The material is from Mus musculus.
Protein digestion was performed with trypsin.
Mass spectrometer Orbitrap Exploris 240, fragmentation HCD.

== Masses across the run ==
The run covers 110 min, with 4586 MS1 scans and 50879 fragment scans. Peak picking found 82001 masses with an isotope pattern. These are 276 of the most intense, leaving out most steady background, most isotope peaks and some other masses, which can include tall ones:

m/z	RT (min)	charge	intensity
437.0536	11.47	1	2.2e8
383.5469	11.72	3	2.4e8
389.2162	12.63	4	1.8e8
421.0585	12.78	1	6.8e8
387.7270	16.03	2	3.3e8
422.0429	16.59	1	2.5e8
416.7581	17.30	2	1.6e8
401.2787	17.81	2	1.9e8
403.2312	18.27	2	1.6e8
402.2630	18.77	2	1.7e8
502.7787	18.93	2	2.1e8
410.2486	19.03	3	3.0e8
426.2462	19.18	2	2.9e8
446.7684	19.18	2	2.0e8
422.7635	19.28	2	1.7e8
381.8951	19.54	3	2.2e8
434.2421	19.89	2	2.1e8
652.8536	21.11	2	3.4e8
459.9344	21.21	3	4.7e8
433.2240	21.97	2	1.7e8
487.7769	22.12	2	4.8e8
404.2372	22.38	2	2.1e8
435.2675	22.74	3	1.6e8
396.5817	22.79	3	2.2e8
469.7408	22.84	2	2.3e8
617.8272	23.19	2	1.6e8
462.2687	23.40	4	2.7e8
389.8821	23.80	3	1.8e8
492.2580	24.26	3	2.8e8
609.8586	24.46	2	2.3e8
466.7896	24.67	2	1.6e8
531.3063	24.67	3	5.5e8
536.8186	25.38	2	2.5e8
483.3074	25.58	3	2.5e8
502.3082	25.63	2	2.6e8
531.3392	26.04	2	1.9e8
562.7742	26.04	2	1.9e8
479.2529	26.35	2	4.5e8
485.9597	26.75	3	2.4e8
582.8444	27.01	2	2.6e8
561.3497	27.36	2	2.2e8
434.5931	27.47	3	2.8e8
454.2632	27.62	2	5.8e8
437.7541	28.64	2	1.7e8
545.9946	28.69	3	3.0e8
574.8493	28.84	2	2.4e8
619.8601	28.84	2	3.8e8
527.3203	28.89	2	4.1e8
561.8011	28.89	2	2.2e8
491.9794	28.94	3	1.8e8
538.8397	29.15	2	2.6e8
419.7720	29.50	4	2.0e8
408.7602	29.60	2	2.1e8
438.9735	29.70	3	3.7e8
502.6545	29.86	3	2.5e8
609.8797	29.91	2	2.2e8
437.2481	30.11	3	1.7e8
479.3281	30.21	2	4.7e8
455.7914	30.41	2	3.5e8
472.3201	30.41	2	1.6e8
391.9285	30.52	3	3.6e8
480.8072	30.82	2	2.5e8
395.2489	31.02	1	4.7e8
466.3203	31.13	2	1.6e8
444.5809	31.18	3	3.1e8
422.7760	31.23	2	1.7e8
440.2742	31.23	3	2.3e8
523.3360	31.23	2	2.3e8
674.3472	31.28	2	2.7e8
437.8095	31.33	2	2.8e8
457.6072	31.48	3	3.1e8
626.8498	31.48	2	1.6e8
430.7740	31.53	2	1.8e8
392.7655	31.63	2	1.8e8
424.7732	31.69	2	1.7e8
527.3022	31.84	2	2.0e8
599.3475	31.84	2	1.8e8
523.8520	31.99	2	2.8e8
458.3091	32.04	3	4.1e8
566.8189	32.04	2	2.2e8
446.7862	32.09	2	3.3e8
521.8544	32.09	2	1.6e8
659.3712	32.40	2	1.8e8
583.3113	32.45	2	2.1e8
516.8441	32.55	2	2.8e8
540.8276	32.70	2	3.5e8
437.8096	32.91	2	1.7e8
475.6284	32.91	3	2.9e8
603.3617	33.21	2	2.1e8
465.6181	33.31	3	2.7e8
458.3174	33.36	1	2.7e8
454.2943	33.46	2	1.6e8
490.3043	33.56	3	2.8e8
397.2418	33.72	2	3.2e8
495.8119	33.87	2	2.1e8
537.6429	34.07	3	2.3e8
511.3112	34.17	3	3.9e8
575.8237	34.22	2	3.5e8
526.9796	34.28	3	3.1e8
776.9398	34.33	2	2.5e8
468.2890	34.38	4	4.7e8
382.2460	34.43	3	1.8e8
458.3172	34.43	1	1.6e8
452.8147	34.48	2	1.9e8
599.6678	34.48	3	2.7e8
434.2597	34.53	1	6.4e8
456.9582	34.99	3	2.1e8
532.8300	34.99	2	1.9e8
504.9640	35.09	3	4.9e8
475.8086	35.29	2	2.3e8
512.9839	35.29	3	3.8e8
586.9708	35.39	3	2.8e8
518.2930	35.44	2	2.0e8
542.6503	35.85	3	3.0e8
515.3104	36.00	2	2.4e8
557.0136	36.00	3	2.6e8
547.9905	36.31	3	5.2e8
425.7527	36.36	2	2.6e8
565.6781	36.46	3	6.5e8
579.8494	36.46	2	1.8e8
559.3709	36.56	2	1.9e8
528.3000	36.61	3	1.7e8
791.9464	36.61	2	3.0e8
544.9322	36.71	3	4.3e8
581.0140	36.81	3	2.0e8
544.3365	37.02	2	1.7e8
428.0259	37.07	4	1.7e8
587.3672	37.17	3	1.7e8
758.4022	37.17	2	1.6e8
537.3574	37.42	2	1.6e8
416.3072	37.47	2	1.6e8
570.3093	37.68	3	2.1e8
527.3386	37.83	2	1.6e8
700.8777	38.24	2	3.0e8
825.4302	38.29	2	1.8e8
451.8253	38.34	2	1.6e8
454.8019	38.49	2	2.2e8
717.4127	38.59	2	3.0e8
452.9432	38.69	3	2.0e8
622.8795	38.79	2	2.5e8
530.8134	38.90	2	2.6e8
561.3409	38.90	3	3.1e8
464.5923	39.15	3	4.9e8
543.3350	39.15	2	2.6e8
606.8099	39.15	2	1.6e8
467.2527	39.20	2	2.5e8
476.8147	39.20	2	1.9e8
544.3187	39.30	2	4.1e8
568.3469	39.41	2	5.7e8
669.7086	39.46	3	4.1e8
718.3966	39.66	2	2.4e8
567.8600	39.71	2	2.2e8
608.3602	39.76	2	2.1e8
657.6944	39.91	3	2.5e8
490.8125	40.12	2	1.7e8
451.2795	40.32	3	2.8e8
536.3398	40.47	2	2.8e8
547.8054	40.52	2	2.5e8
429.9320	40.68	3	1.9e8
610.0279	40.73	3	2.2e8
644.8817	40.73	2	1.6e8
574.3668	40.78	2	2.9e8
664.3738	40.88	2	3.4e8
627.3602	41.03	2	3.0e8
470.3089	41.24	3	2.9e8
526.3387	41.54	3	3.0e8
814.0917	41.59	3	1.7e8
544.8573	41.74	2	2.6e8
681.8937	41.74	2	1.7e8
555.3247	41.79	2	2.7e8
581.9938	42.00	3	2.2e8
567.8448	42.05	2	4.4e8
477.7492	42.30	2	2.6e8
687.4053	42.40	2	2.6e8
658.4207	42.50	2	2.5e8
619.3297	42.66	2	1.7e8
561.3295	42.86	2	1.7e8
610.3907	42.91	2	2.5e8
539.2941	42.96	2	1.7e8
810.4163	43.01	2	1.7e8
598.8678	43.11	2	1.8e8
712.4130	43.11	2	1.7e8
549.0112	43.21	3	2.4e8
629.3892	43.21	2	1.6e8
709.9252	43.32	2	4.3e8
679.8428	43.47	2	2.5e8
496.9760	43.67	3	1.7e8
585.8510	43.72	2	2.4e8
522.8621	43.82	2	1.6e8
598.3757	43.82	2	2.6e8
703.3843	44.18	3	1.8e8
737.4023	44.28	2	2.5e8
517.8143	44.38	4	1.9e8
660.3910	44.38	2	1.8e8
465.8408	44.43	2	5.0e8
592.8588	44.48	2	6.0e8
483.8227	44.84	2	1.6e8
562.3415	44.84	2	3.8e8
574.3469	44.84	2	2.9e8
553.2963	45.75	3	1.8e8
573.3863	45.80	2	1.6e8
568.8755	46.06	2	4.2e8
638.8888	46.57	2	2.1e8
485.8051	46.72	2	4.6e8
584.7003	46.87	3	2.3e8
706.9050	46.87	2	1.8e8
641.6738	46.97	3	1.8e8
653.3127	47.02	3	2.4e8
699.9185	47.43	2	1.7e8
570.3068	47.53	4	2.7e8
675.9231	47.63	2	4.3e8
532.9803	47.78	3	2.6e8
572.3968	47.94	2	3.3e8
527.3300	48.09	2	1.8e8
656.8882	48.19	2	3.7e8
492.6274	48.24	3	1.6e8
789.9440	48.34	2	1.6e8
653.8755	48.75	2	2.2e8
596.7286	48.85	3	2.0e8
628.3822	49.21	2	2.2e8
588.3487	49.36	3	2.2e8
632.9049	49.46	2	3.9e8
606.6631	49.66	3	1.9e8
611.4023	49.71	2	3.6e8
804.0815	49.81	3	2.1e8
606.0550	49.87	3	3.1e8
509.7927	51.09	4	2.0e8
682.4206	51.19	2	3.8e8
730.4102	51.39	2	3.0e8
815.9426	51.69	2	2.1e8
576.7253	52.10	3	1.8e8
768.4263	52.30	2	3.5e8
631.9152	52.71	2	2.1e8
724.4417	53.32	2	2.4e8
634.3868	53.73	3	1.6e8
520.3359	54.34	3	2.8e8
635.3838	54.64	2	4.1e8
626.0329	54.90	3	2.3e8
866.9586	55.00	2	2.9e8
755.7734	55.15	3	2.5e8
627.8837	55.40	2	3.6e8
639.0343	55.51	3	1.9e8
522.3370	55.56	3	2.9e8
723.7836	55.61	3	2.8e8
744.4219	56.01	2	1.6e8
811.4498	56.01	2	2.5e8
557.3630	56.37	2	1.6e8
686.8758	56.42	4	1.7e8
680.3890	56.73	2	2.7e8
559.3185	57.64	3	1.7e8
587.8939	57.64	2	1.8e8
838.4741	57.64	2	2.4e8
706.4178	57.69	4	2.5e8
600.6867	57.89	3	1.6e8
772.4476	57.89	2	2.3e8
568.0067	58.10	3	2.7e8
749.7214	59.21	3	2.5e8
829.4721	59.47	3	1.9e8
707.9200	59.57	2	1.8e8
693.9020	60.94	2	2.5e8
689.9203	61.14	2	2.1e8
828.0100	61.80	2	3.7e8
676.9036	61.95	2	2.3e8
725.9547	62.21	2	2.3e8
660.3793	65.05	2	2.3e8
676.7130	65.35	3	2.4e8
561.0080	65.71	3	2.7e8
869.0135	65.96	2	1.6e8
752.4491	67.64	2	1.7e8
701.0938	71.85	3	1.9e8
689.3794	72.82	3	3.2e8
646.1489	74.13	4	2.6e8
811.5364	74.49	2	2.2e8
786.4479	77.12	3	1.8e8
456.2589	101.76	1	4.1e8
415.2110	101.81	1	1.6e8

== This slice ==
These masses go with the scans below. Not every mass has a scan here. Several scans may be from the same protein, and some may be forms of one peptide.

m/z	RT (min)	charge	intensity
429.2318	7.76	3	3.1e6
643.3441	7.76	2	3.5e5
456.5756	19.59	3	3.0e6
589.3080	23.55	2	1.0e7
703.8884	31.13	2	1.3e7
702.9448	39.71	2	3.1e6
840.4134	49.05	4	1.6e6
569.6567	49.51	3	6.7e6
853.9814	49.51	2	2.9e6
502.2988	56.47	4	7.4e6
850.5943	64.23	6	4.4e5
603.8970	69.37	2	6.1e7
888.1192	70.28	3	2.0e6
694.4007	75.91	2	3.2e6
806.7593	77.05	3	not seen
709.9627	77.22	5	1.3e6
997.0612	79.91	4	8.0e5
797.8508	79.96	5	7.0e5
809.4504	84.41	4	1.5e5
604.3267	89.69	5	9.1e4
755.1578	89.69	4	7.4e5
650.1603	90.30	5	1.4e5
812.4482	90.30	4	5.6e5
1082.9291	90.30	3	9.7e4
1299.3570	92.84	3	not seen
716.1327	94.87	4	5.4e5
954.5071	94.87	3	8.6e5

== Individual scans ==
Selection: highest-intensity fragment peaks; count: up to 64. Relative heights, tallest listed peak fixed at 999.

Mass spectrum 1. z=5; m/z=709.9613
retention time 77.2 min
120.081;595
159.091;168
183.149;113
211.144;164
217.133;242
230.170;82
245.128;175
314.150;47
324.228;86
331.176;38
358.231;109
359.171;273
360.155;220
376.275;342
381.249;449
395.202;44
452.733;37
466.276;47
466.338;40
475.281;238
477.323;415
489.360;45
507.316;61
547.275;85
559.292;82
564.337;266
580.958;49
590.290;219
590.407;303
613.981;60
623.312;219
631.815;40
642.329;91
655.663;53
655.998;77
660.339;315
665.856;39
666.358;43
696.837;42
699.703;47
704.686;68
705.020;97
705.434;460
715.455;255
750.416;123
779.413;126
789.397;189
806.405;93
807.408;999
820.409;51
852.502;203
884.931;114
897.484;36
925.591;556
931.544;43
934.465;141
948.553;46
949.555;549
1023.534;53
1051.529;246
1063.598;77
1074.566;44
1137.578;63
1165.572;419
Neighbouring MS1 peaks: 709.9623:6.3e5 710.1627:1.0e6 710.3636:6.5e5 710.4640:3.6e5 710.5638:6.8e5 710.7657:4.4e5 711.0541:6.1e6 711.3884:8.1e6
Annotated peaks: y1 at 376.275 | y2 at 507.316 | y3 at 564.337 | y4 at 750.416 | y5 at 897.484 | b10(2+) at 665.856 | b13(2+) at 820.409 | b13(3+) at 547.275 | b14(2+) at 884.931 | b14(3+) at 590.290 | b15(2+) at 934.465 | b15(3+) at 623.312 | b16(3+) at 655.663 | b17(3+) at 704.686 | immonium F at 120.081 | immonium W at 159.091 | tag ion at 230.170 | b16(3+)+i at 655.998 | b10(2+)+i at 666.358 | b17(3+)+i at 705.020
Best match: (tmt)-DVRPPHVNADHGDEVPFVFGSFFWGMK(tmt)
Est. probability: 0.90
Alternatives: -
From: Carboxylic ester hydrolase (Ces2g, E9PV38)

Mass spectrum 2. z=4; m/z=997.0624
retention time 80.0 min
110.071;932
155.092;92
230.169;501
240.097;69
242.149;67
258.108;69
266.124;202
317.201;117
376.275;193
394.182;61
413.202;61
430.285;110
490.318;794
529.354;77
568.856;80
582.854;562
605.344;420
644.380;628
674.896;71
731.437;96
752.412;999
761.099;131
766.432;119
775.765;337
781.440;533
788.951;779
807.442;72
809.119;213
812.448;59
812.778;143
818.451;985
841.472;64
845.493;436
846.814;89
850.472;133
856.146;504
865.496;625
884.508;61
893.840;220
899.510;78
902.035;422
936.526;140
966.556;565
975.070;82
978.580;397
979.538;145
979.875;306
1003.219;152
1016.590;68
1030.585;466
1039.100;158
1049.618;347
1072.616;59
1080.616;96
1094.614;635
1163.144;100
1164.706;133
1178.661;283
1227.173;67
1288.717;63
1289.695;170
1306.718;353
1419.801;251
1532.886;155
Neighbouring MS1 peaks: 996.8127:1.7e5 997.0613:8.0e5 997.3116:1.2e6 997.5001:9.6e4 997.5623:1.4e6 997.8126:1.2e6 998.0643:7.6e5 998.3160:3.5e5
Annotated peaks: y1 at 376.275 | y2 at 490.318 | y3 at 605.344 | y4 at 752.412 | y5 at 865.496 | y6 at 978.580 | y7 at 1049.618 | y8 at 1178.661 | y9 at 1306.718 | y10 at 1419.801 | y11 at 1532.886 | y13(2+) at 899.510 | b1 at 317.201 | b2 at 430.285 | b3 at 529.354 | b4 at 644.380 | b5 at 807.442 | b6 at 1164.706 | b6(2+) at 582.854 | b8(2+) at 674.896 | b9(2+) at 731.437 | b10(2+) at 788.951 | b11(2+) at 845.493 | b12(2+) at 902.035 | b13(2+) at 966.556 | b14(2+) at 1030.585 | b15(2+) at 1094.614 | b16(2+) at 1163.144 | b16(3+) at 775.765 | b17(2+) at 1227.173 | b17(3+) at 818.451 | b18(3+) at 856.146 | b19(3+) at 893.840 | b20(3+) at 936.526 | b21(3+) at 979.538 | b22(3+) at 1003.219 | y9-18 at 1288.717 | y9-17 at 1289.695 | int(EQ-18) at 240.097 | int(QL) at 242.149 | int(EQ) at 258.108 | int(QH) at 266.124 | int(QQH) at 394.182 | int(PSLD) at 413.202 | immonium H at 110.071 | tag ion at 230.169 | b21(3+)+i at 979.875
Best match: (tmt)-SIVDYK(tmt)PSLDLLEQQHQLIQEALIFDNK(tmt)
Est. probability: 0.99
Alternatives: -
From: Alpha-actinin-4 (Actn4, P57780)

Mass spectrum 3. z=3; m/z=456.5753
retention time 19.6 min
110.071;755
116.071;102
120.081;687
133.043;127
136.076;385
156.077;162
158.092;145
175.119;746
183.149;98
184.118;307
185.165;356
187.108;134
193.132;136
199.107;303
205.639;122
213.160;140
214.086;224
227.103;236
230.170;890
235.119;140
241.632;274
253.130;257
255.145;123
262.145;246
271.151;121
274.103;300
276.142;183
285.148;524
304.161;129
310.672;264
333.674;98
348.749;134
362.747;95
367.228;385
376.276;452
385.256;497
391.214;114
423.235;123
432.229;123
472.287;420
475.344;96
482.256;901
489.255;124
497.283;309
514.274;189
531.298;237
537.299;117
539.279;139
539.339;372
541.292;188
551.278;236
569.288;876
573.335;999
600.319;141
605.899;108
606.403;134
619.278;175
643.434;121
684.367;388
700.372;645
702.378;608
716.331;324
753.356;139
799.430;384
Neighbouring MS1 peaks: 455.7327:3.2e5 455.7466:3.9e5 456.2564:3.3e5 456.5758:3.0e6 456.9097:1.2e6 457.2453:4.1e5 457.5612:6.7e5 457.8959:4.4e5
Annotated peaks: y1 at 175.119 | y3 at 385.256 | y3(2+) at 193.132 | y4 at 472.287 | y5 at 573.335 | y6 at 702.378 | y7 at 799.430 | b1 at 367.228 | b1(2+) at 184.118 | b2 at 482.256 | b2(2+) at 241.632 | b3 at 569.288 | b3(2+) at 285.148 | b4(2+) at 333.674 | y1-17 at 158.092 | y6-18 at 684.367 | y7-18(2+) at 391.214 | b3-18 at 551.278 | b3-18(2+) at 276.142 | a3 at 541.292 | int(PE-28) at 199.107 | int(PE) at 227.103 | immonium H at 110.071 | tag ion at 230.170
Best match: (tmt)-HDSPETSPIR
Est. probability: 0.99
Alternatives: -
From: Carboxylic ester hydrolase (Ces2g, E9PV38)

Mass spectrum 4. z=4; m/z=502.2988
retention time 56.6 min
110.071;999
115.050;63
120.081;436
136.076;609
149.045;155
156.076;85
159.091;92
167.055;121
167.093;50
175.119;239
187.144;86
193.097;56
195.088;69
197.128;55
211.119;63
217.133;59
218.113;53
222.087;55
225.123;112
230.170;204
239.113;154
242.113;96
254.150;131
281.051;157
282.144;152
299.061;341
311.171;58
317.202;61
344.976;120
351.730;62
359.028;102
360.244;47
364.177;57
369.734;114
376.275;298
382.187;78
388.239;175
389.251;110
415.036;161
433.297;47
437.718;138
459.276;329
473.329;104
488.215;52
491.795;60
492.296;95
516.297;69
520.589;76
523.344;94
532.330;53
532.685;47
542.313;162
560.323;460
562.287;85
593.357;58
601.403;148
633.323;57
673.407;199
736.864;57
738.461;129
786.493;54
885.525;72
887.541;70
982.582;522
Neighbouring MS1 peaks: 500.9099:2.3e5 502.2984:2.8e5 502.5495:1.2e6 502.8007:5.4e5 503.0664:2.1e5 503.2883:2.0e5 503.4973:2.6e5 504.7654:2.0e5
Annotated peaks: y1 at 175.119 | y3 at 389.251 | y5 at 601.403 | y6 at 738.461 | y6(2+) at 369.734 | y7 at 885.525 | y8 at 982.582 | y8(2+) at 491.795 | b1 at 317.202 | b2 at 388.239 | b3 at 459.276 | b4 at 560.323 | b5 at 673.407 | b6 at 786.493 | b7 at 887.541 | b4-18 at 542.313 | a2 at 360.244 | a4 at 532.330 | int(TH-28) at 211.119 | int(TH) at 239.113 | int(HPF) at 382.187 | immonium H at 110.071 | immonium F at 120.081 | tag ion at 230.170
Best match: (tmt)-SAATLITHPFHVITLR
Est. probability: 0.99
Alternatives: -
From: Mitochondrial carrier homolog 2 (Mtch2, Q791V5)

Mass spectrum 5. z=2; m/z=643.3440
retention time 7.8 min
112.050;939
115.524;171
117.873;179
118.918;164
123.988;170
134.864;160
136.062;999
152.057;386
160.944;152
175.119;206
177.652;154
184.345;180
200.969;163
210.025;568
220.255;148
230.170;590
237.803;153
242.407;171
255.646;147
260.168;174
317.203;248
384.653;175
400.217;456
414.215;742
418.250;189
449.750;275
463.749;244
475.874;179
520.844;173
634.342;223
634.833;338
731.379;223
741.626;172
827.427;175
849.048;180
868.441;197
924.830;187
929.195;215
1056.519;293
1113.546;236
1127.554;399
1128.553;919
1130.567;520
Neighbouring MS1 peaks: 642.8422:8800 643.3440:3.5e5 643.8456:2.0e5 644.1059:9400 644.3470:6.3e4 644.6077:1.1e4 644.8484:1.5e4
Annotated peaks: y1 at 175.119 | y7 at 731.379 | y8 at 868.441 | b1 at 317.203 | b2 at 418.250 | b6 at 827.427 | b6(2+) at 414.215 | b7(2+) at 463.749 | parent-18(2+) at 634.342 | parent-17(2+) at 634.833 | tag ion at 230.170
Best match: (tmt)-STHSGQVQGR
Est. probability: 0.98
Alternatives: -
From: Carboxylic ester hydrolase (Ces2g, E9PV38)

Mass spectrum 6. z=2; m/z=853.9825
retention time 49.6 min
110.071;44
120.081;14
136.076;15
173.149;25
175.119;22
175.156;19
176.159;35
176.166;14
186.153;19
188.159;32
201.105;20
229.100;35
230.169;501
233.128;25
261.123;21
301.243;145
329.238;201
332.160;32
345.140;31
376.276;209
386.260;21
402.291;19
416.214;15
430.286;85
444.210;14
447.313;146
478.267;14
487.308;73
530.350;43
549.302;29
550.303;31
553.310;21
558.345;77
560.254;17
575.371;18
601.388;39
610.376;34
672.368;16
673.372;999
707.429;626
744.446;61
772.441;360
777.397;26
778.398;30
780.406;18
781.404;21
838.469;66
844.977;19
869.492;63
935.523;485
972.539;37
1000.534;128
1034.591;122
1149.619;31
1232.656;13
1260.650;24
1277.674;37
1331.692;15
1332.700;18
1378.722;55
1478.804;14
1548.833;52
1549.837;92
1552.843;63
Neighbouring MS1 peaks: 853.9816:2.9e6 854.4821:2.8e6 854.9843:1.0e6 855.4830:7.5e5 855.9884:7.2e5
Annotated peaks: y1 at 376.276 | y2 at 447.313 | y3 at 610.376 | y4 at 707.429 | y5 at 838.469 | y6 at 935.523 | y7 at 1034.591 | y8 at 1149.619 | y10 at 1277.674 | y11 at 1378.722 | b1 at 329.238 | b2 at 430.286 | b3 at 487.308 | b4 at 558.345 | b5 at 673.372 | b6 at 772.441 | b7 at 869.492 | b8 at 1000.534 | b10 at 1260.650 | b11 at 1331.692 | a1 at 301.243 | a2 at 402.291 | a4 at 530.350 | a6 at 744.446 | a8 at 972.539 | a10 at 1232.656 | parent-18(2+) at 844.977 | int(PM-28) at 201.105 | int(PM) at 229.100 | int(PY-28) at 233.128 | int(PY) at 261.123 | int(PYA) at 332.160 | int(TGAD) at 345.140 | int(PMPYA) at 560.254 | immonium Y at 136.076 | tag ion at 230.169 | b11+i at 1332.700
Best match: (tmt)-VTGADVPMPYAK(tmt)
Est. probability: 0.99
Alternatives: -
From: Pyruvate dehydrogenase E1 component subunit beta, mitochondrial (Pdhb, Q9D051)

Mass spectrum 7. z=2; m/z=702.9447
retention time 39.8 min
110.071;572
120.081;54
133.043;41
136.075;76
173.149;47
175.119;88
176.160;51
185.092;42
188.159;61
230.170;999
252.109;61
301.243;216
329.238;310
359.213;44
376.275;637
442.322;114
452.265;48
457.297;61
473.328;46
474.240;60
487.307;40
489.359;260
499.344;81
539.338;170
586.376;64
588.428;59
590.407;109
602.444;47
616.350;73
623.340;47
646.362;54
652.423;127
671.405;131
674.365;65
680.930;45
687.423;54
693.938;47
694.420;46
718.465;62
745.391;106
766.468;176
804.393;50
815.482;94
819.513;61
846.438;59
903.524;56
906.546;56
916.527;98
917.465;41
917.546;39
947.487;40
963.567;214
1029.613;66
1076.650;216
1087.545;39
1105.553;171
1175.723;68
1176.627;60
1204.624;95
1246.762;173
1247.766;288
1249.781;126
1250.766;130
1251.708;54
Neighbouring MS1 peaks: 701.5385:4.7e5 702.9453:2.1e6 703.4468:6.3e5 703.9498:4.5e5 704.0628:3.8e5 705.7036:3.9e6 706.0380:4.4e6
Annotated peaks: y1 at 376.275 | y2 at 489.359 | y3 at 590.407 | y4 at 718.465 | y5 at 819.513 | y6 at 906.546 | y7 at 963.567 | y8 at 1076.650 | b1 at 329.238 | b2 at 442.322 | b3 at 499.344 | b4 at 586.376 | b5 at 687.423 | b6 at 815.482 | b7 at 916.527 | b8 at 1029.613 | a1 at 301.243 | parent-18(2+) at 693.938 | tag ion at 230.170
Best match: (tmt)-VIGSTQTIK(tmt)
Est. probability: 0.99
Alternatives: -
From: Carboxylic ester hydrolase (Ces2g, E9PV38)

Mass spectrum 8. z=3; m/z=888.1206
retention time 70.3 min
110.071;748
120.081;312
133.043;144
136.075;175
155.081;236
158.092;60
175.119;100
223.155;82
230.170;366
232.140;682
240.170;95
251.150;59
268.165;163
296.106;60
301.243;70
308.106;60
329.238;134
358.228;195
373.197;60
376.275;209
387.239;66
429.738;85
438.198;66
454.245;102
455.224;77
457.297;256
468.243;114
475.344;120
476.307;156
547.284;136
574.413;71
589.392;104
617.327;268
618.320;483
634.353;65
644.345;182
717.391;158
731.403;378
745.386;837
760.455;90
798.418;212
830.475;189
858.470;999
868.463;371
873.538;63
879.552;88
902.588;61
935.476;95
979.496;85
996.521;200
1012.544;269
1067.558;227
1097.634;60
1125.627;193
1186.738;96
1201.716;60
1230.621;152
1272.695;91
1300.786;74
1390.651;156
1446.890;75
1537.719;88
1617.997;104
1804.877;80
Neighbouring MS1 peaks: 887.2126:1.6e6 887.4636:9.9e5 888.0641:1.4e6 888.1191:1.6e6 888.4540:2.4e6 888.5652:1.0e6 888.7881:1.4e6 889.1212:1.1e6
Annotated peaks: y1 at 175.119 | y2 at 232.140 | y5 at 547.284 | y6 at 618.320 | y7 at 731.403 | y8 at 868.463 | y9 at 996.521 | y10 at 1067.558 | y11 at 1230.621 | y12 at 1390.651 | y13 at 1537.719 | y16 at 1804.877 | b1 at 358.228 | b2 at 457.297 | b3 at 617.327 | b4 at 745.386 | b5 at 858.470 | b7 at 1012.544 | b8 at 1125.627 | b9 at 1272.695 | y1-17 at 158.092 | y9-17 at 979.496 | a4 at 717.391 | a5 at 830.475 | a8 at 1097.634 | int(PG) at 155.081 | int(HI-28) at 223.155 | int(HI) at 251.150 | int(LPG) at 268.165 | int(FC(cam)) at 308.106 | immonium H at 110.071 | immonium F at 120.081 | immonium C(cam) at 133.043 | immonium Y at 136.075 | tag ion at 230.170
Best match: (tmt)-QVC(cam)QLPGLFC(cam)YAQHIASIDGR
Est. probability: 0.99
Alternatives: -
From: Mitochondrial carrier homolog 2 (Mtch2, Q791V5)
Probable second peptide in the scan: (tmt)-VFIGNLNTLVVK(tmt) [z=2] - y1 at 376.275 | y2 at 475.344 | b2 at 476.307 | y3 at 574.413 | b3 at 589.392 | b5 at 760.455 | b6 at 873.538 | y6 at 902.588 | y9 at 1186.738 | b9 at 1201.716 | b10 at 1300.786 | y11 at 1446.890

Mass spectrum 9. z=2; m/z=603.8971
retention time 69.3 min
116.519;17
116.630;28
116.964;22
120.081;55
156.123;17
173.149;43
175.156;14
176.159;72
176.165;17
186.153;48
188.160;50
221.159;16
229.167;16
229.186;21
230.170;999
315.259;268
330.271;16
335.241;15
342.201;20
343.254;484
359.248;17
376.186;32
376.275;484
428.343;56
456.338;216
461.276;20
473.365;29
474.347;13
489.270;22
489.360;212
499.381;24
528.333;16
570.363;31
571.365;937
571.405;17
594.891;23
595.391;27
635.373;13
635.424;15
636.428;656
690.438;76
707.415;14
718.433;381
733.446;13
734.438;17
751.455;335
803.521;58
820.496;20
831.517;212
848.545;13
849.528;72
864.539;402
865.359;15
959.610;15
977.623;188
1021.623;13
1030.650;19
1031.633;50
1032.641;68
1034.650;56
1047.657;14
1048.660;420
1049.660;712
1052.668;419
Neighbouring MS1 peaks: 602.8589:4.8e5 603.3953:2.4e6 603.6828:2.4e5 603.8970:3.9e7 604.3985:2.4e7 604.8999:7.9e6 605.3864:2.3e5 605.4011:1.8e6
Annotated peaks: no assignments
Best match: not identified

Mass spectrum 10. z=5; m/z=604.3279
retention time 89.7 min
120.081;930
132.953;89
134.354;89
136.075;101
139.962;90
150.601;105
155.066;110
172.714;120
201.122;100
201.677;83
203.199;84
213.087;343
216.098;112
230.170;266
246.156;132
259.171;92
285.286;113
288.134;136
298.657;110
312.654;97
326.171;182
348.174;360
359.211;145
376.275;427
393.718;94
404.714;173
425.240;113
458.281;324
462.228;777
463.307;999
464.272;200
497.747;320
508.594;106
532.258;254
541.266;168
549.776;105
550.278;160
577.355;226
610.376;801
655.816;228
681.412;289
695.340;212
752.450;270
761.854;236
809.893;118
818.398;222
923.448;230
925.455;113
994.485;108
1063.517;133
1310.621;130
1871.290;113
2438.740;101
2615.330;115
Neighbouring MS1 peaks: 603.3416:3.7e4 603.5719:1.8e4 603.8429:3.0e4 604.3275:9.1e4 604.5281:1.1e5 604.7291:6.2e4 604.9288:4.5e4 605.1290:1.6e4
Annotated peaks: y1 at 376.275 | y2 at 463.307 | y3 at 610.376 | y4 at 681.412 | y5 at 752.450 | b4 at 464.272 | b5(2+) at 312.654 | b6 at 695.340 | b6(2+) at 348.174 | b7(2+) at 404.714 | b8 at 923.448 | b8(2+) at 462.228 | b9 at 994.485 | b9(2+) at 497.747 | b10(2+) at 541.266 | b12 at 1310.621 | b12(2+) at 655.816 | b14(2+) at 761.854 | b15(2+) at 818.398 | b10-18 at 1063.517 | b10-18(2+) at 532.258 | int(SI) at 201.122 | int(PD) at 213.087 | int(SQ) at 216.098 | int(PDI) at 326.171 | int(PDIV) at 425.240 | immonium F at 120.081 | tag ion at 230.170
Best match: RGIHC(cam)AIDASQTPDIVFASILAAFSK(tmt)
Est. probability: 0.99
Alternatives: -
From: Adenylate kinase 2, mitochondrial (Ak2, Q9WTP6)

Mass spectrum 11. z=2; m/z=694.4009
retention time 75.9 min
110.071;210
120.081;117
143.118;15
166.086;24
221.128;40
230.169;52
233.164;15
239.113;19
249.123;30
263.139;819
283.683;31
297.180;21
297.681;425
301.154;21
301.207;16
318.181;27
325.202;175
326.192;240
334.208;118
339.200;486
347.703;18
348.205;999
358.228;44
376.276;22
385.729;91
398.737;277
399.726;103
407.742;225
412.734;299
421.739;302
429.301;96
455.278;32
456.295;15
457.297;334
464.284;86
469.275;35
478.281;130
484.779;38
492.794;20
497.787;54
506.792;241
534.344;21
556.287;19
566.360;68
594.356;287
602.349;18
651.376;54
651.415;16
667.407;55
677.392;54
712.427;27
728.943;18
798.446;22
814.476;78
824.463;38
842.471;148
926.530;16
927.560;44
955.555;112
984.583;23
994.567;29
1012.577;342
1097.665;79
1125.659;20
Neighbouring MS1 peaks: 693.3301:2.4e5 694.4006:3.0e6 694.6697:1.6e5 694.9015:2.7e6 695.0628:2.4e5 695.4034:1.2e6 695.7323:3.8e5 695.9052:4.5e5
Annotated peaks: y1 at 166.086 | y2 at 263.139 | b1 at 301.207 | b2 at 358.228 | b3 at 457.297 | b4 at 594.356 | b5(2+) at 348.205 | b6 at 842.471 | b6(2+) at 421.739 | b7 at 955.555 | b7(2+) at 478.281 | b8 at 1012.577 | b8(2+) at 506.792 | b9 at 1125.659 | b5-18 at 677.392 | b5-18(2+) at 339.200 | b6-18 at 824.463 | b6-18(2+) at 412.734 | b7-18(2+) at 469.275 | b8-18 at 994.567 | b8-18(2+) at 497.787 | a3 at 429.301 | a4 at 566.360 | a6 at 814.476 | a7 at 927.560 | a8 at 984.583 | a9 at 1097.665 | int(TF-28) at 221.128 | int(HT) at 239.113 | int(TF) at 249.123 | int(FLG) at 318.181 | immonium H at 110.071 | immonium F at 120.081 | tag ion at 230.169
Best match: (tmt)-AGVHTFLGIPF
Est. probability: 0.99
Alternatives: -
From: Acylcarnitine hydrolase (Ces2c, Q91WG0)

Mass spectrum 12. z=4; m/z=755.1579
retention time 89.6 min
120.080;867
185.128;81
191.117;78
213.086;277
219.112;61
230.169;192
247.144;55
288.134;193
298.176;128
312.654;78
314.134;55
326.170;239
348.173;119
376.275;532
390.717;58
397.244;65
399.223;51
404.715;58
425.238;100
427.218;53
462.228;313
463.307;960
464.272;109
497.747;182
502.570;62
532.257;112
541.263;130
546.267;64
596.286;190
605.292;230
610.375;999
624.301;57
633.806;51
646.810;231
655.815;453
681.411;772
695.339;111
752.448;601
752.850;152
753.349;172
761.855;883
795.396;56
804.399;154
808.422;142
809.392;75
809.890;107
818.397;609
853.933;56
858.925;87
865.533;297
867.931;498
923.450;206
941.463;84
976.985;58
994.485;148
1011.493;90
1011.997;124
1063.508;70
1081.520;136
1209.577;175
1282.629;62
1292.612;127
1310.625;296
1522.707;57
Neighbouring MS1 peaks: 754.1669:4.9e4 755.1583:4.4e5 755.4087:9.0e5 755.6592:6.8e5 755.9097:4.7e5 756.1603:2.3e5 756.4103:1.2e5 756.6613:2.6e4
The same neutral mass as scan 10, in a different charge state and at about the same time. The peaks in common include that scan's b12(2+), b14(2+), b15(2+), y1, y2, y3, y4 and y5.
Annotated peaks: y1 at 376.275 | y2 at 463.307 | y3 at 610.375 | y4 at 681.411 | y5 at 752.448 | y6 at 865.533 | b4 at 464.272 | b5 at 624.301 | b5(2+) at 312.654 | b6 at 695.339 | b6(2+) at 348.173 | b7 at 808.422 | b7(2+) at 404.715 | b8 at 923.450 | b8(2+) at 462.228 | b9 at 994.485 | b9(2+) at 497.747 | b10 at 1081.520 | b10(2+) at 541.263 | b11 at 1209.577 | b11(2+) at 605.292 | b12 at 1310.625 | b12(2+) at 655.815 | b14 at 1522.707 | b14(2+) at 761.855 | b15(2+) at 818.397 | b16(2+) at 867.931 | b17(2+) at 941.463 | b18(2+) at 976.985 | b10-18 at 1063.508 | b10-18(2+) at 532.257 | b11-18(2+) at 596.286 | b12-18 at 1292.612 | b12-18(2+) at 646.810 | b14-18(2+) at 752.850 | b14-17(2+) at 753.349 | b15-18(2+) at 809.392 | b15-17(2+) at 809.890 | b16-18(2+) at 858.925 | b19-18(2+) at 1011.493 | a12 at 1282.629 | int(AI) at 185.128 | int(FA-28) at 191.117 | int(PD) at 213.086 | int(FA) at 219.112 | int(VF) at 247.144 | int(TPD) at 314.134 | int(PDI) at 326.170 | int(PDIV) at 425.238 | int(TPDI) at 427.218 | immonium F at 120.080 | tag ion at 230.169 | b19-18(2+)+i at 1011.997
Best match: RGIHC(cam)AIDASQTPDIVFASILAAFSK(tmt)
Est. probability: 0.99
Alternatives: -
From: Adenylate kinase 2, mitochondrial (Ak2, Q9WTP6)

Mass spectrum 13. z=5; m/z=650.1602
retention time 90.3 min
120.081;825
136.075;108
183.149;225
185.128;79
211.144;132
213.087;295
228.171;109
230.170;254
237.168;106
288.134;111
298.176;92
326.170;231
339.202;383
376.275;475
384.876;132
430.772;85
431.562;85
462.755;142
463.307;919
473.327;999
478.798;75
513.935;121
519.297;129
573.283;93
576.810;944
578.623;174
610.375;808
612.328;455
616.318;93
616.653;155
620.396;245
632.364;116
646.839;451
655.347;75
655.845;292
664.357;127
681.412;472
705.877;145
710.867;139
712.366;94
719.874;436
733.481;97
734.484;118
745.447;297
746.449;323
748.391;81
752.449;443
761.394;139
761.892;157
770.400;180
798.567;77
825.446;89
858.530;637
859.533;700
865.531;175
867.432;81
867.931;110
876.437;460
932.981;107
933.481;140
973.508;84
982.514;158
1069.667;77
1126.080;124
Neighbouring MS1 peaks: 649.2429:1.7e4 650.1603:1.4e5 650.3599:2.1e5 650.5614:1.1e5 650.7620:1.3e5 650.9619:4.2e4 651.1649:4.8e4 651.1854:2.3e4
Against scan 10, the neutral mass is about 229.16 Da heavier. Recurring here: that scan's y1, y2, y3, y4 and y5. Shifted by that mass, divided by the ion's charge: scan 10's b6(2+) to 462.755, b7(2+) to 519.297, b8(2+) to 576.810, b9(2+) to 612.328, b10(2+) to 655.845.
Annotated peaks: y1 at 376.275 | y2 at 463.307 | y3 at 610.375 | y4 at 681.412 | y5 at 752.449 | y6 at 865.531 | b6(2+) at 462.755 | b7(2+) at 519.297 | b8(2+) at 576.810 | b8(3+) at 384.876 | b9(2+) at 612.328 | b10(2+) at 655.845 | b11(2+) at 719.874 | b12(2+) at 770.400 | b12(3+) at 513.935 | b14(2+) at 876.437 | b15(2+) at 932.981 | b16(2+) at 982.514 | b16(3+) at 655.347 | b10-18(2+) at 646.839 | b11-18(2+) at 710.867 | b12-18(2+) at 761.394 | b14-18(2+) at 867.432 | b14-17(2+) at 867.931 | b16-18(2+) at 973.508 | b19-18(2+) at 1126.080 | int(AI) at 185.128 | int(PD) at 213.087 | int(PDI) at 326.170 | immonium F at 120.081 | tag ion at 230.170 | b12-18(2+)+i at 761.892 | b15(2+)+i at 933.481
Best match: (tmt)-RGIHC(cam)AIDASQTPDIVFASILAAFSK(tmt)
Est. probability: 0.99
Alternatives: -
From: Adenylate kinase 2, mitochondrial (Ak2, Q9WTP6)

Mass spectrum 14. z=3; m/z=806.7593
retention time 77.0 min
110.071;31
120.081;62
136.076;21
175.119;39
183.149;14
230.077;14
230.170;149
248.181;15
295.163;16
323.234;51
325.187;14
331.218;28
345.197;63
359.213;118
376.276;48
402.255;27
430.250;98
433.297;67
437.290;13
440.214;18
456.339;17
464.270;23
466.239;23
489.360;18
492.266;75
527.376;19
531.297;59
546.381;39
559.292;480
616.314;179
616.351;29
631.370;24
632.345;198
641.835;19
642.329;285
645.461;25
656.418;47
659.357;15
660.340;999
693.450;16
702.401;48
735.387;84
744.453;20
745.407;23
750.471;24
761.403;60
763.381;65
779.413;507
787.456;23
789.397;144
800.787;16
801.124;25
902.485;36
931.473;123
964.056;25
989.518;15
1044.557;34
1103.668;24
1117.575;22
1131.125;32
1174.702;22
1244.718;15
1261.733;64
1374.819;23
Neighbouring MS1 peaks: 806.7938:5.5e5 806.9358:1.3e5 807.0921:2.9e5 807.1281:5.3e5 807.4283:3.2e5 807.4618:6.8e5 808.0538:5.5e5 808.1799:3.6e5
Annotated peaks: y1 at 376.276 | y2 at 433.297 | y3 at 546.381 | y4 at 693.450 | y5 at 750.471 | b2 at 456.339 | b3 at 527.376 | b4 at 656.418 | b5 at 787.456 | b6 at 902.485 | b7 at 989.518 | b8 at 1117.575 | immonium F at 120.081 | tag ion at 230.170
Best match: (tmt)-LLAEMDSQFDSTTGFLGK(tmt)
Est. probability: 0.90
Alternatives: -
From: BET1 homolog (Bet1, O35623)
Probable second peptide in the scan: (tmt)-DFPLNDLLSATELDK(tmt)IR [z=3] - y1 at 175.119 | b2 at 492.266 | y3 at 645.461 | b4 at 702.401 | b6 at 931.473 | b7 at 1044.557 | y7 at 1103.668 | y8 at 1174.702 | y9 at 1261.733 | y10 at 1374.819

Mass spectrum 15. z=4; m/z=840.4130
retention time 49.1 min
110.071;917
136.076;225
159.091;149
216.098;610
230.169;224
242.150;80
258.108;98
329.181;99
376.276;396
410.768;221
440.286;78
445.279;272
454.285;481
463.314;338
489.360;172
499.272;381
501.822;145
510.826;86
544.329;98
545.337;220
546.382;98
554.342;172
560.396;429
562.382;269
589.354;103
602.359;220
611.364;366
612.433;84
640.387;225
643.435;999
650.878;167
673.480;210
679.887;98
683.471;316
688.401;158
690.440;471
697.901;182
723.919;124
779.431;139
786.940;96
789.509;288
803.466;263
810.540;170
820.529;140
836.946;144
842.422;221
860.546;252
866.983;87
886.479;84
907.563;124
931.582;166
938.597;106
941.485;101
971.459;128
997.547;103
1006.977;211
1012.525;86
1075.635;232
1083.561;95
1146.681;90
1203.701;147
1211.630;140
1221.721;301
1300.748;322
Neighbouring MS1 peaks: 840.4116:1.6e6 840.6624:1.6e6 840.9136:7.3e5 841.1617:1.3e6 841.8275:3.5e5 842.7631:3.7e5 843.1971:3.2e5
Annotated peaks: y1 at 376.276 | y2 at 489.360 | y3 at 546.382 | y4 at 643.435 | y5 at 803.466 | y7 at 997.547 | b3 at 499.272 | b8 at 842.422 | b9 at 941.485 | b10 at 1012.525 | b11 at 1083.561 | b12 at 1211.630 | b18(2+) at 971.459 | b19(2+) at 1006.977 | int(GAS) at 216.098 | int(VAA) at 242.150 | immonium H at 110.071 | immonium Y at 136.076 | immonium W at 159.091 | tag ion at 230.169
Best match: (tmt)-GPN(deam)GASAGVAAQHSQC(cam)FAAWYGHC(cam)PGLK(tmt)
Est. probability: 0.95
Alternatives: -
From: Pyruvate dehydrogenase E1 component subunit beta, mitochondrial (Pdhb, Q9D051)

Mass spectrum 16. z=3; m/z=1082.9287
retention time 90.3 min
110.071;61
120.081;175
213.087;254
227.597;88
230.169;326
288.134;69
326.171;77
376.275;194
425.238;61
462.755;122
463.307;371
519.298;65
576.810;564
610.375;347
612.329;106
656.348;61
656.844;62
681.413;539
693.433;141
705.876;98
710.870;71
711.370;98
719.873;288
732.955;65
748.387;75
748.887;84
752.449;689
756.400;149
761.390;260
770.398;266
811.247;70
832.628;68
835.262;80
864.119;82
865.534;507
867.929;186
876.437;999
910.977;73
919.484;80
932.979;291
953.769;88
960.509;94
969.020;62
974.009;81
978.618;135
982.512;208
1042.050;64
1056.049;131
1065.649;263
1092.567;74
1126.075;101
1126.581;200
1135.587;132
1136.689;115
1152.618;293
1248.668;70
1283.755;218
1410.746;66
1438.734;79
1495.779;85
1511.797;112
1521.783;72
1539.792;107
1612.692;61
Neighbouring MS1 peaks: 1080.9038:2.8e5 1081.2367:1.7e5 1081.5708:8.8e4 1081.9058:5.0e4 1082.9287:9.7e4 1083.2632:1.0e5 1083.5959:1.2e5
Same neutral mass as scan 13, at another charge and at about the same time. The peaks in common include that scan's b15(2+), b16(2+), y1, y2, y3, y4, y5 and y6.
Annotated peaks: y1 at 376.275 | y2 at 463.307 | y3 at 610.375 | y4 at 681.413 | y5 at 752.449 | y6 at 865.534 | y7 at 978.618 | y8 at 1065.649 | y9 at 1136.689 | y10 at 1283.755 | b4 at 693.433 | b6(2+) at 462.755 | b7(2+) at 519.298 | b8 at 1152.618 | b8(2+) at 576.810 | b9(2+) at 612.329 | b11 at 1438.734 | b11(2+) at 719.873 | b12 at 1539.792 | b12(2+) at 770.398 | b14(2+) at 876.437 | b15(2+) at 932.979 | b16(2+) at 982.512 | b17(2+) at 1056.049 | b8-17 at 1135.587 | b11-18(2+) at 710.870 | b12-18 at 1521.783 | b12-18(2+) at 761.390 | b14-17(2+) at 867.929 | b16-17(2+) at 974.009 | b19-18(2+) at 1126.075 | a11 at 1410.746 | a12 at 1511.797 | int(PD) at 213.087 | int(PDI) at 326.171 | int(PDIV) at 425.238 | immonium H at 110.071 | immonium F at 120.081 | tag ion at 230.169 | b11-18(2+)+i at 711.370 | b19-18(2+)+i at 1126.581
Best match: (tmt)-RGIHC(cam)AIDASQTPDIVFASILAAFSK(tmt)
Est. probability: 0.99
Alternatives: -
From: Adenylate kinase 2, mitochondrial (Ak2, Q9WTP6)

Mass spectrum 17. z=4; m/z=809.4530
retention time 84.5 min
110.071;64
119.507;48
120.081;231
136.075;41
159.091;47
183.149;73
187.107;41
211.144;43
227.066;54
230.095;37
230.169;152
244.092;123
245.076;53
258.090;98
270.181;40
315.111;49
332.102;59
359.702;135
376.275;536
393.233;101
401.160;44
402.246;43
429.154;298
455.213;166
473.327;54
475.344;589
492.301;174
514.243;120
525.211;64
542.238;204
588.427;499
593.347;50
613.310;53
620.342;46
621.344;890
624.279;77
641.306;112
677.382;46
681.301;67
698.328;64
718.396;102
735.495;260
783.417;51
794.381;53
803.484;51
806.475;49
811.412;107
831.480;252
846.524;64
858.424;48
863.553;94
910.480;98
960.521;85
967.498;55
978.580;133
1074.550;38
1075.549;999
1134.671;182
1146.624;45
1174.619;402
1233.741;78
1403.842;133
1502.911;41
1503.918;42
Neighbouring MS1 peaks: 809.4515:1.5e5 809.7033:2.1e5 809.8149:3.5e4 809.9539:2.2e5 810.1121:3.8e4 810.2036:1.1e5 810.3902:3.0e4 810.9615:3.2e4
Annotated peaks: y1 at 376.275 | y3 at 620.342 | b1 at 393.233 | b3 at 621.344 | b5 at 831.480 | a3 at 593.347 | a5 at 803.484 | int(IVG) at 270.181 | immonium Y at 136.075 | tag ion at 230.169
Best match: (tmt)-YLDIPK(tmt)M(ox)LDAEDIVGTLRPDEK(tmt)
Est. probability: 0.45
Alternatives: none of these - 0.55
From: a variant or close relative of Alpha-actinin-4 (Actn4, P57780), if the peptide is right

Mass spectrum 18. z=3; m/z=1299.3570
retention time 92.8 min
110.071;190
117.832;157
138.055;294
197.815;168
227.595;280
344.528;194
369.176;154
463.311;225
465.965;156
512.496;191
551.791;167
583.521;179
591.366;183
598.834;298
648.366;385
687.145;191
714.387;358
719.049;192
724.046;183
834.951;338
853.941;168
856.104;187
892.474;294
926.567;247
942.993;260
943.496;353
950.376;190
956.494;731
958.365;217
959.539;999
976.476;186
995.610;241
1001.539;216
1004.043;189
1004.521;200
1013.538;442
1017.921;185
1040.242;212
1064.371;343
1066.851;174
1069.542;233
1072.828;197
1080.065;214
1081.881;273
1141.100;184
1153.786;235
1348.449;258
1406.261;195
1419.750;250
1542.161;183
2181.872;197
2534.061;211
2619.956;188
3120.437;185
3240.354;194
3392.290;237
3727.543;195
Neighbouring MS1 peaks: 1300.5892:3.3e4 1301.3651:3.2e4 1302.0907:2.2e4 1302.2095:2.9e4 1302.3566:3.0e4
Annotated peaks: y2 at 463.311 | y3 at 591.366 | y7 at 959.539 | b9(2+) at 598.834 | b10(2+) at 648.366 | b13(2+) at 834.951 | b15(2+) at 956.494 | b16-18(2+) at 1004.043 | b16-17(2+) at 1004.521 | b17-18(2+) at 1069.542 | int(PAEA) at 369.176
Best match: (tmt)-SAIRDNNPVVMLENELMYGVAFELPAEAQSK(tmt) via the M+2 peak
Est. probability: 0.85
Alternatives: none of these - 0.15
From: Pyruvate dehydrogenase E1 component subunit beta, mitochondrial (Pdhb, Q9D051)

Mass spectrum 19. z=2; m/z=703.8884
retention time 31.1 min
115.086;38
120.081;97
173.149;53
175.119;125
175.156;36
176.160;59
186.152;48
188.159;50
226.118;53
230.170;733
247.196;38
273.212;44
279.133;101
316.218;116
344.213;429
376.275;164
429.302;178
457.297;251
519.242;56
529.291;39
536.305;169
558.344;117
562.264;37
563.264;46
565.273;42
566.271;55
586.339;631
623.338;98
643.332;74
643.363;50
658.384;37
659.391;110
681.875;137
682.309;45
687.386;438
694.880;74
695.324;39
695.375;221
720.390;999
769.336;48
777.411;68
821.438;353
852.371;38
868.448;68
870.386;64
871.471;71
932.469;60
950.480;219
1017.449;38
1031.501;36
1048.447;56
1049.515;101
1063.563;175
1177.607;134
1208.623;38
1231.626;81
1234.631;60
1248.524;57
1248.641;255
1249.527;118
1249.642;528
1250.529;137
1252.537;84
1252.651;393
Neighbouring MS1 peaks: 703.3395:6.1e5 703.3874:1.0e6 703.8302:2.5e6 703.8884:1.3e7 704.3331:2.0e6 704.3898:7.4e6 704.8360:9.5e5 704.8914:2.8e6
Annotated peaks: y1 at 376.275 | y2 at 536.305 | y3 at 623.338 | y4 at 720.390 | y5 at 821.438 | y6 at 950.480 | y7 at 1063.563 | b1 at 344.213 | b2 at 457.297 | b3 at 586.339 | b4 at 687.386 | b6 at 871.471 | b7 at 1031.501 | y6-18 at 932.469 | a1 at 316.218 | a2 at 429.302 | a3 at 558.344 | a4 at 659.391 | parent-18(2+) at 694.880 | parent-17(2+) at 695.375 | tag ion at 230.170
Best match: (tmt)-NLETPSC(cam)K(tmt)
Est. probability: 0.99
Alternatives: -
From: Adenylate kinase 2, mitochondrial (Ak2, Q9WTP6)

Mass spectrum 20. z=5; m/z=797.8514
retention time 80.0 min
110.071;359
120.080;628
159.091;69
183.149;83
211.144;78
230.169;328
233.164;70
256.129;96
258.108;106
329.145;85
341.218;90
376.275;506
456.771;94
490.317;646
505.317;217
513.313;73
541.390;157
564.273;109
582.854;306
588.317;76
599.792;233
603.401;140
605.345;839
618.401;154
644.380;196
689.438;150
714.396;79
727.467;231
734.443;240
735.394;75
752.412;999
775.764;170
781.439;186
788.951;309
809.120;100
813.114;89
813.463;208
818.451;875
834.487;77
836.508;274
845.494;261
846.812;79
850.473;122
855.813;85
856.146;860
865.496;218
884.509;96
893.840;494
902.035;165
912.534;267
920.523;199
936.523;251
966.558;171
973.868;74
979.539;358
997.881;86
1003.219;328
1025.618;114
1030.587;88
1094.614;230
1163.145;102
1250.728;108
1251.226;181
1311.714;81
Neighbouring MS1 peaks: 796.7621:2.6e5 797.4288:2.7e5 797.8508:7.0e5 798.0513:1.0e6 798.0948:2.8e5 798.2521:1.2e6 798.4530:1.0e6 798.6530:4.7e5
Same neutral mass as scan 2, at another charge and at about the same time. Shared peaks include scan 2's b20(3+), b21(3+), b22(3+), y1, y2, y3, y4 and y5.
Annotated peaks: y1 at 376.275 | y2 at 490.317 | y3 at 605.345 | y4 at 752.412 | y5 at 865.496 | b4 at 644.380 | b6(2+) at 582.854 | b10(2+) at 788.951 | b11(2+) at 845.494 | b12(2+) at 902.035 | b13(2+) at 966.558 | b14(2+) at 1030.587 | b15(2+) at 1094.614 | b16(2+) at 1163.145 | b16(3+) at 775.764 | b17(3+) at 818.451 | b18(3+) at 856.146 | b19(3+) at 893.840 | b20(3+) at 936.523 | b21(3+) at 979.539 | b22(3+) at 1003.219 | y3-17 at 588.317 | int(EQ) at 258.108 | int(QEA) at 329.145 | immonium H at 110.071 | immonium F at 120.080 | tag ion at 230.169
Best match: (tmt)-SIVDYK(tmt)PSLDLLEQQHQLIQEALIFDNK(tmt)
Est. probability: 0.99
Alternatives: -
From: Alpha-actinin-4 (Actn4, P57780)
Probable second peptide in the scan: (tmt)-VLVWPM(ox)EFSHWMNIK(tmt) [z=3] - b3 at 541.390 | y3 at 603.401 | b4 at 727.467 | y4 at 734.443 | y5 at 920.523

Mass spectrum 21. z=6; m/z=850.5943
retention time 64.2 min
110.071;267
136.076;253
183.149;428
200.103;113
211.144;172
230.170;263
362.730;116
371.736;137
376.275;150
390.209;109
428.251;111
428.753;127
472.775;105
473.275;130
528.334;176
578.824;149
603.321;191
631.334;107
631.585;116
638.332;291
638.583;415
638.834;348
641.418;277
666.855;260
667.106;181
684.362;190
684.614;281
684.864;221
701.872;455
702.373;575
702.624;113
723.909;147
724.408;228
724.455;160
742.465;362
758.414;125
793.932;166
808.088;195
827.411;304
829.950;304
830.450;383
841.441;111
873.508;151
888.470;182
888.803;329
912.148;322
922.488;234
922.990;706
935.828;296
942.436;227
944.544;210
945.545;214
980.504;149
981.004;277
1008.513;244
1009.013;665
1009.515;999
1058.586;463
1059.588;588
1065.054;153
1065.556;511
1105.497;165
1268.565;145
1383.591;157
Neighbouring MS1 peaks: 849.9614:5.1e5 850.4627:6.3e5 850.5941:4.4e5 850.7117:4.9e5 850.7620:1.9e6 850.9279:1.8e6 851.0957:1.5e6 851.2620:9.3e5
Annotated peaks: y3 at 390.209 | y5 at 603.321 | y7 at 827.411 | y8 at 942.436 | y9 at 1105.497 | y10 at 1268.565 | y11 at 1383.591 | b8(2+) at 701.872 | b9(2+) at 758.414 | b10(2+) at 793.932 | b17(3+) at 808.088 | b19(3+) at 888.470 | b20(3+) at 912.148 | b21(3+) at 935.828 | immonium H at 110.071 | immonium Y at 136.076 | tag ion at 230.170 | b8(2+)+i at 702.373 | b19(3+)+i at 888.803
Best match: (tmt)-K(tmt)HEAFESDLAAHQDRVEQIAAIAQELNELDYYDSHNVNTR
Est. probability: 0.90
Alternatives: -
From: Alpha-actinin-4 (Actn4, P57780)
Probable second peptide in the scan: (tmt)-GQILTMANPIIGNGGAPDTTARDELGLNK(tmt) [z=4] - y1 at 376.275 | b3 at 528.334 | b4 at 641.418 | b5 at 742.465 | b6 at 873.508 | b7 at 944.544 | b8 at 1058.586

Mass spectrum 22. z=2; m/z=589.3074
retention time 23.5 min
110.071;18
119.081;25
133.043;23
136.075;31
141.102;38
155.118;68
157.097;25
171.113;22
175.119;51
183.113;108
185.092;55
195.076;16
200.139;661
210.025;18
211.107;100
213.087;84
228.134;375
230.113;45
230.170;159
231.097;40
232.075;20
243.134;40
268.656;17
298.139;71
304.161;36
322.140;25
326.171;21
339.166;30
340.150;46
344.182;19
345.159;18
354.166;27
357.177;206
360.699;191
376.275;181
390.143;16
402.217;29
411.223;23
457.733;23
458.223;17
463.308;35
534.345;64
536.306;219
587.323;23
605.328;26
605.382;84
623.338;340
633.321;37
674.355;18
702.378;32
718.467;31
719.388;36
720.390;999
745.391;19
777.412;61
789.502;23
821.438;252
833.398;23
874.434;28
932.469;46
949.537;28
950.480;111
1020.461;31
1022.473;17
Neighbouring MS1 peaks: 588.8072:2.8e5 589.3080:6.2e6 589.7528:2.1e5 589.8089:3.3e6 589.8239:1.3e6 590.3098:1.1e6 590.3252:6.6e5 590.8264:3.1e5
Relative to scan 19, the neutral mass is about 229.16 Da lighter. Shared peaks include that scan's y1, y2, y3, y4, y5 and y6. Moved by the same mass: scan 19's b2 to 228.134, b3 to 357.177, b4 to 458.223.
Annotated peaks: y1 at 376.275 | y2 at 536.306 | y3 at 623.338 | y4 at 720.390 | y4(2+) at 360.699 | y5 at 821.438 | y5(2+) at 411.223 | y6 at 950.480 | b2 at 228.134 | b3 at 357.177 | b4 at 458.223 | y3-18 at 605.328 | y4-18 at 702.378 | y5-18(2+) at 402.217 | y6-18 at 932.469 | b2-17 at 211.107 | b3-18 at 339.166 | b3-17 at 340.150 | a2 at 200.139 | int(PS-28) at 157.097 | int(PS) at 185.092 | int(ET-18) at 213.087 | int(ET) at 231.097 | int(LE) at 243.134 | int(LET-18) at 326.171 | int(LET) at 344.182 | immonium C(cam) at 133.043 | tag ion at 230.170
Best match: NLETPSC(cam)K(tmt)
Est. probability: 0.99
Alternatives: -
From: Adenylate kinase 2, mitochondrial (Ak2, Q9WTP6)

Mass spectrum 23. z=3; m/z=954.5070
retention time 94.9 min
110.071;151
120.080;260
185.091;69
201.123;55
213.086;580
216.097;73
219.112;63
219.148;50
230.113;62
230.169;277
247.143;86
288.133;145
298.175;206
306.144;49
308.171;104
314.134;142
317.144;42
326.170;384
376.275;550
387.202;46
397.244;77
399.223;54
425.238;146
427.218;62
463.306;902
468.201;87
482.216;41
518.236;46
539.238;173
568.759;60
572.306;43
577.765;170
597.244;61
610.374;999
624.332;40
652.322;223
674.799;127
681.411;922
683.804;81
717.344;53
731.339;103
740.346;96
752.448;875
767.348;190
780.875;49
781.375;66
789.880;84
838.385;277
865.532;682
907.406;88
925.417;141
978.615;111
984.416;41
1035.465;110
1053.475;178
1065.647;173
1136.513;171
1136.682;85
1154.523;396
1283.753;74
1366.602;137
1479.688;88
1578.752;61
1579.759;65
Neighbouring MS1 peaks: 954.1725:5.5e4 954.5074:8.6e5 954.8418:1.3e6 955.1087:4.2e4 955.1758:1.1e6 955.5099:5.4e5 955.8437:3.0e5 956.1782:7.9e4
Against scan 12, this peptide measures about 156.10 Da lighter. Shared peaks include scan 12's y1, y2, y3, y4, y5 and y6. Shifted by that mass: that scan's b4 to 308.171 (b3 here), b5 to 468.201 (b4 here), b6 to 539.238 (b5 here), b7 to 652.322 (b6 here), b8 to 767.348 (b7 here).
Annotated peaks: y1 at 376.275 | y2 at 463.306 | y3 at 610.374 | y4 at 681.411 | y5 at 752.448 | y6 at 865.532 | y7 at 978.615 | y8 at 1065.647 | y9 at 1136.682 | y10 at 1283.753 | b3 at 308.171 | b4 at 468.201 | b5 at 539.238 | b6 at 652.322 | b7 at 767.348 | b8 at 838.385 | b9 at 925.417 | b10 at 1053.475 | b11 at 1154.523 | b11(2+) at 577.765 | b13 at 1366.602 | b13(2+) at 683.804 | b14 at 1479.688 | b14(2+) at 740.346 | b15 at 1578.752 | b15(2+) at 789.880 | b9-18 at 907.406 | b10-18 at 1035.465 | b10-18(2+) at 518.236 | b11-18 at 1136.513 | b11-18(2+) at 568.759 | b13-18(2+) at 674.799 | b14-18(2+) at 731.339 | b15-18(2+) at 780.875 | int(PD-28) at 185.091 | int(SI) at 201.123 | int(PD) at 213.086 | int(SQ) at 216.097 | int(FA) at 219.112 | int(VF-28) at 219.148 | int(QT) at 230.113 | int(VF) at 247.143 | int(FAS-18) at 288.133 | int(FAS) at 306.144 | int(TPD) at 314.134 | int(SQT) at 317.144 | int(PDI) at 326.170 | int(PDIV) at 425.238 | int(TPDI) at 427.218 | int(IHC(cam)A) at 482.216 | int(PDIVF) at 572.306 | immonium H at 110.071 | immonium F at 120.080 | tag ion at 230.169 | b15-18(2+)+i at 781.375 | b15+i at 1579.759
Best match: GIHC(cam)AIDASQTPDIVFASILAAFSK(tmt)
Est. probability: 0.99
Alternatives: -
From: Adenylate kinase 2, mitochondrial (Ak2, Q9WTP6)

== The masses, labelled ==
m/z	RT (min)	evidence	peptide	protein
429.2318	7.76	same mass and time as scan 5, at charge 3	(tmt)-STHSGQVQGR	Ces2g
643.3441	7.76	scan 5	(tmt)-STHSGQVQGR	Ces2g
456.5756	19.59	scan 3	(tmt)-HDSPETSPIR	Ces2g
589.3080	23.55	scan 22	NLETPSC(cam)K(tmt)	Ak2
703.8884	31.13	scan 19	(tmt)-NLETPSC(cam)K(tmt)	Ak2
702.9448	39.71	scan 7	(tmt)-VIGSTQTIK(tmt)	Ces2g
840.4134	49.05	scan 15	(tmt)-GPN(deam)GASAGVAAQHSQC(cam)FAAWYGHC(cam)PGLK(tmt)	Pdhb
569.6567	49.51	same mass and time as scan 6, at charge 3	(tmt)-VTGADVPMPYAK(tmt)	Pdhb
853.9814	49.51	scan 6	(tmt)-VTGADVPMPYAK(tmt)	Pdhb
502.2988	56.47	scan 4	(tmt)-SAATLITHPFHVITLR	Mtch2
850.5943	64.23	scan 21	(tmt)-K(tmt)HEAFESDLAAHQDRVEQIAAIAQELNELDYYDSHNVNTR	Actn4
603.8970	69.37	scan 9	no label	-
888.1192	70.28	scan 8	(tmt)-QVC(cam)QLPGLFC(cam)YAQHIASIDGR	Mtch2
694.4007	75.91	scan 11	(tmt)-AGVHTFLGIPF	Ces2c
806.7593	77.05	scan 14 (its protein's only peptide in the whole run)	(tmt)-LLAEMDSQFDSTTGFLGK(tmt)	Bet1 (rests on one peptide)
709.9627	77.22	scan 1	(tmt)-DVRPPHVNADHGDEVPFVFGSFFWGMK(tmt)	Ces2g
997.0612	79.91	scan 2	(tmt)-SIVDYK(tmt)PSLDLLEQQHQLIQEALIFDNK(tmt)	Actn4
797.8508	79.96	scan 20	(tmt)-SIVDYK(tmt)PSLDLLEQQHQLIQEALIFDNK(tmt)	Actn4
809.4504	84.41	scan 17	(tmt)-YLDIPK(tmt)M(ox)LDAEDIVGTLRPDEK(tmt) (only a guess)	a variant or close relative of Actn4, if the peptide is right
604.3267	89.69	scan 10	RGIHC(cam)AIDASQTPDIVFASILAAFSK(tmt)	Ak2
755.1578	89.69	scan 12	RGIHC(cam)AIDASQTPDIVFASILAAFSK(tmt)	Ak2
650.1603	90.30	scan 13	(tmt)-RGIHC(cam)AIDASQTPDIVFASILAAFSK(tmt)	Ak2
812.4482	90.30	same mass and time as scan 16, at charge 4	(tmt)-RGIHC(cam)AIDASQTPDIVFASILAAFSK(tmt)	Ak2
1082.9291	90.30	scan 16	(tmt)-RGIHC(cam)AIDASQTPDIVFASILAAFSK(tmt)	Ak2
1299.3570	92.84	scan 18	(tmt)-SAIRDNNPVVMLENELMYGVAFELPAEAQSK(tmt) via the M+2 peak	Pdhb
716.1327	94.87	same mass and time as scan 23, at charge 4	GIHC(cam)AIDASQTPDIVFASILAAFSK(tmt)	Ak2
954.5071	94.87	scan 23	GIHC(cam)AIDASQTPDIVFASILAAFSK(tmt)	Ak2

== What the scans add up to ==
- Scans 1, 3, 5 and 7: 4 peptides of Carboxylic ester hydrolase (Ces2g, E9PV38). These scans cover residues 27-46, 354-362 and 448-474 of its 560 residues.
- Scans 2, 20 and 21: 2 peptides of Alpha-actinin-4 (Actn4, P57780). These scans cover residues 456-495 and 697-724 of its 912 residues. Scan 17 may belong here too.
- Scans 4 and 8: 2 peptides of Mitochondrial carrier homolog 2 (Mtch2, Q791V5). These scans cover residues 47-67 and 132-147 of its 303 residues.
- Scans 6, 15 and 18: 3 peptides of Pyruvate dehydrogenase E1 component subunit beta, mitochondrial (Pdhb, Q9D051). These scans cover residues 146-173, 189-219 and 325-336 of its 359 residues.
- Scans 10, 12, 13, 16, 19, 22 and 23: 3 peptides of Adenylate kinase 2, mitochondrial (Ak2, Q9WTP6). These scans cover residues 86-93 and 204-229 of its 239 residues.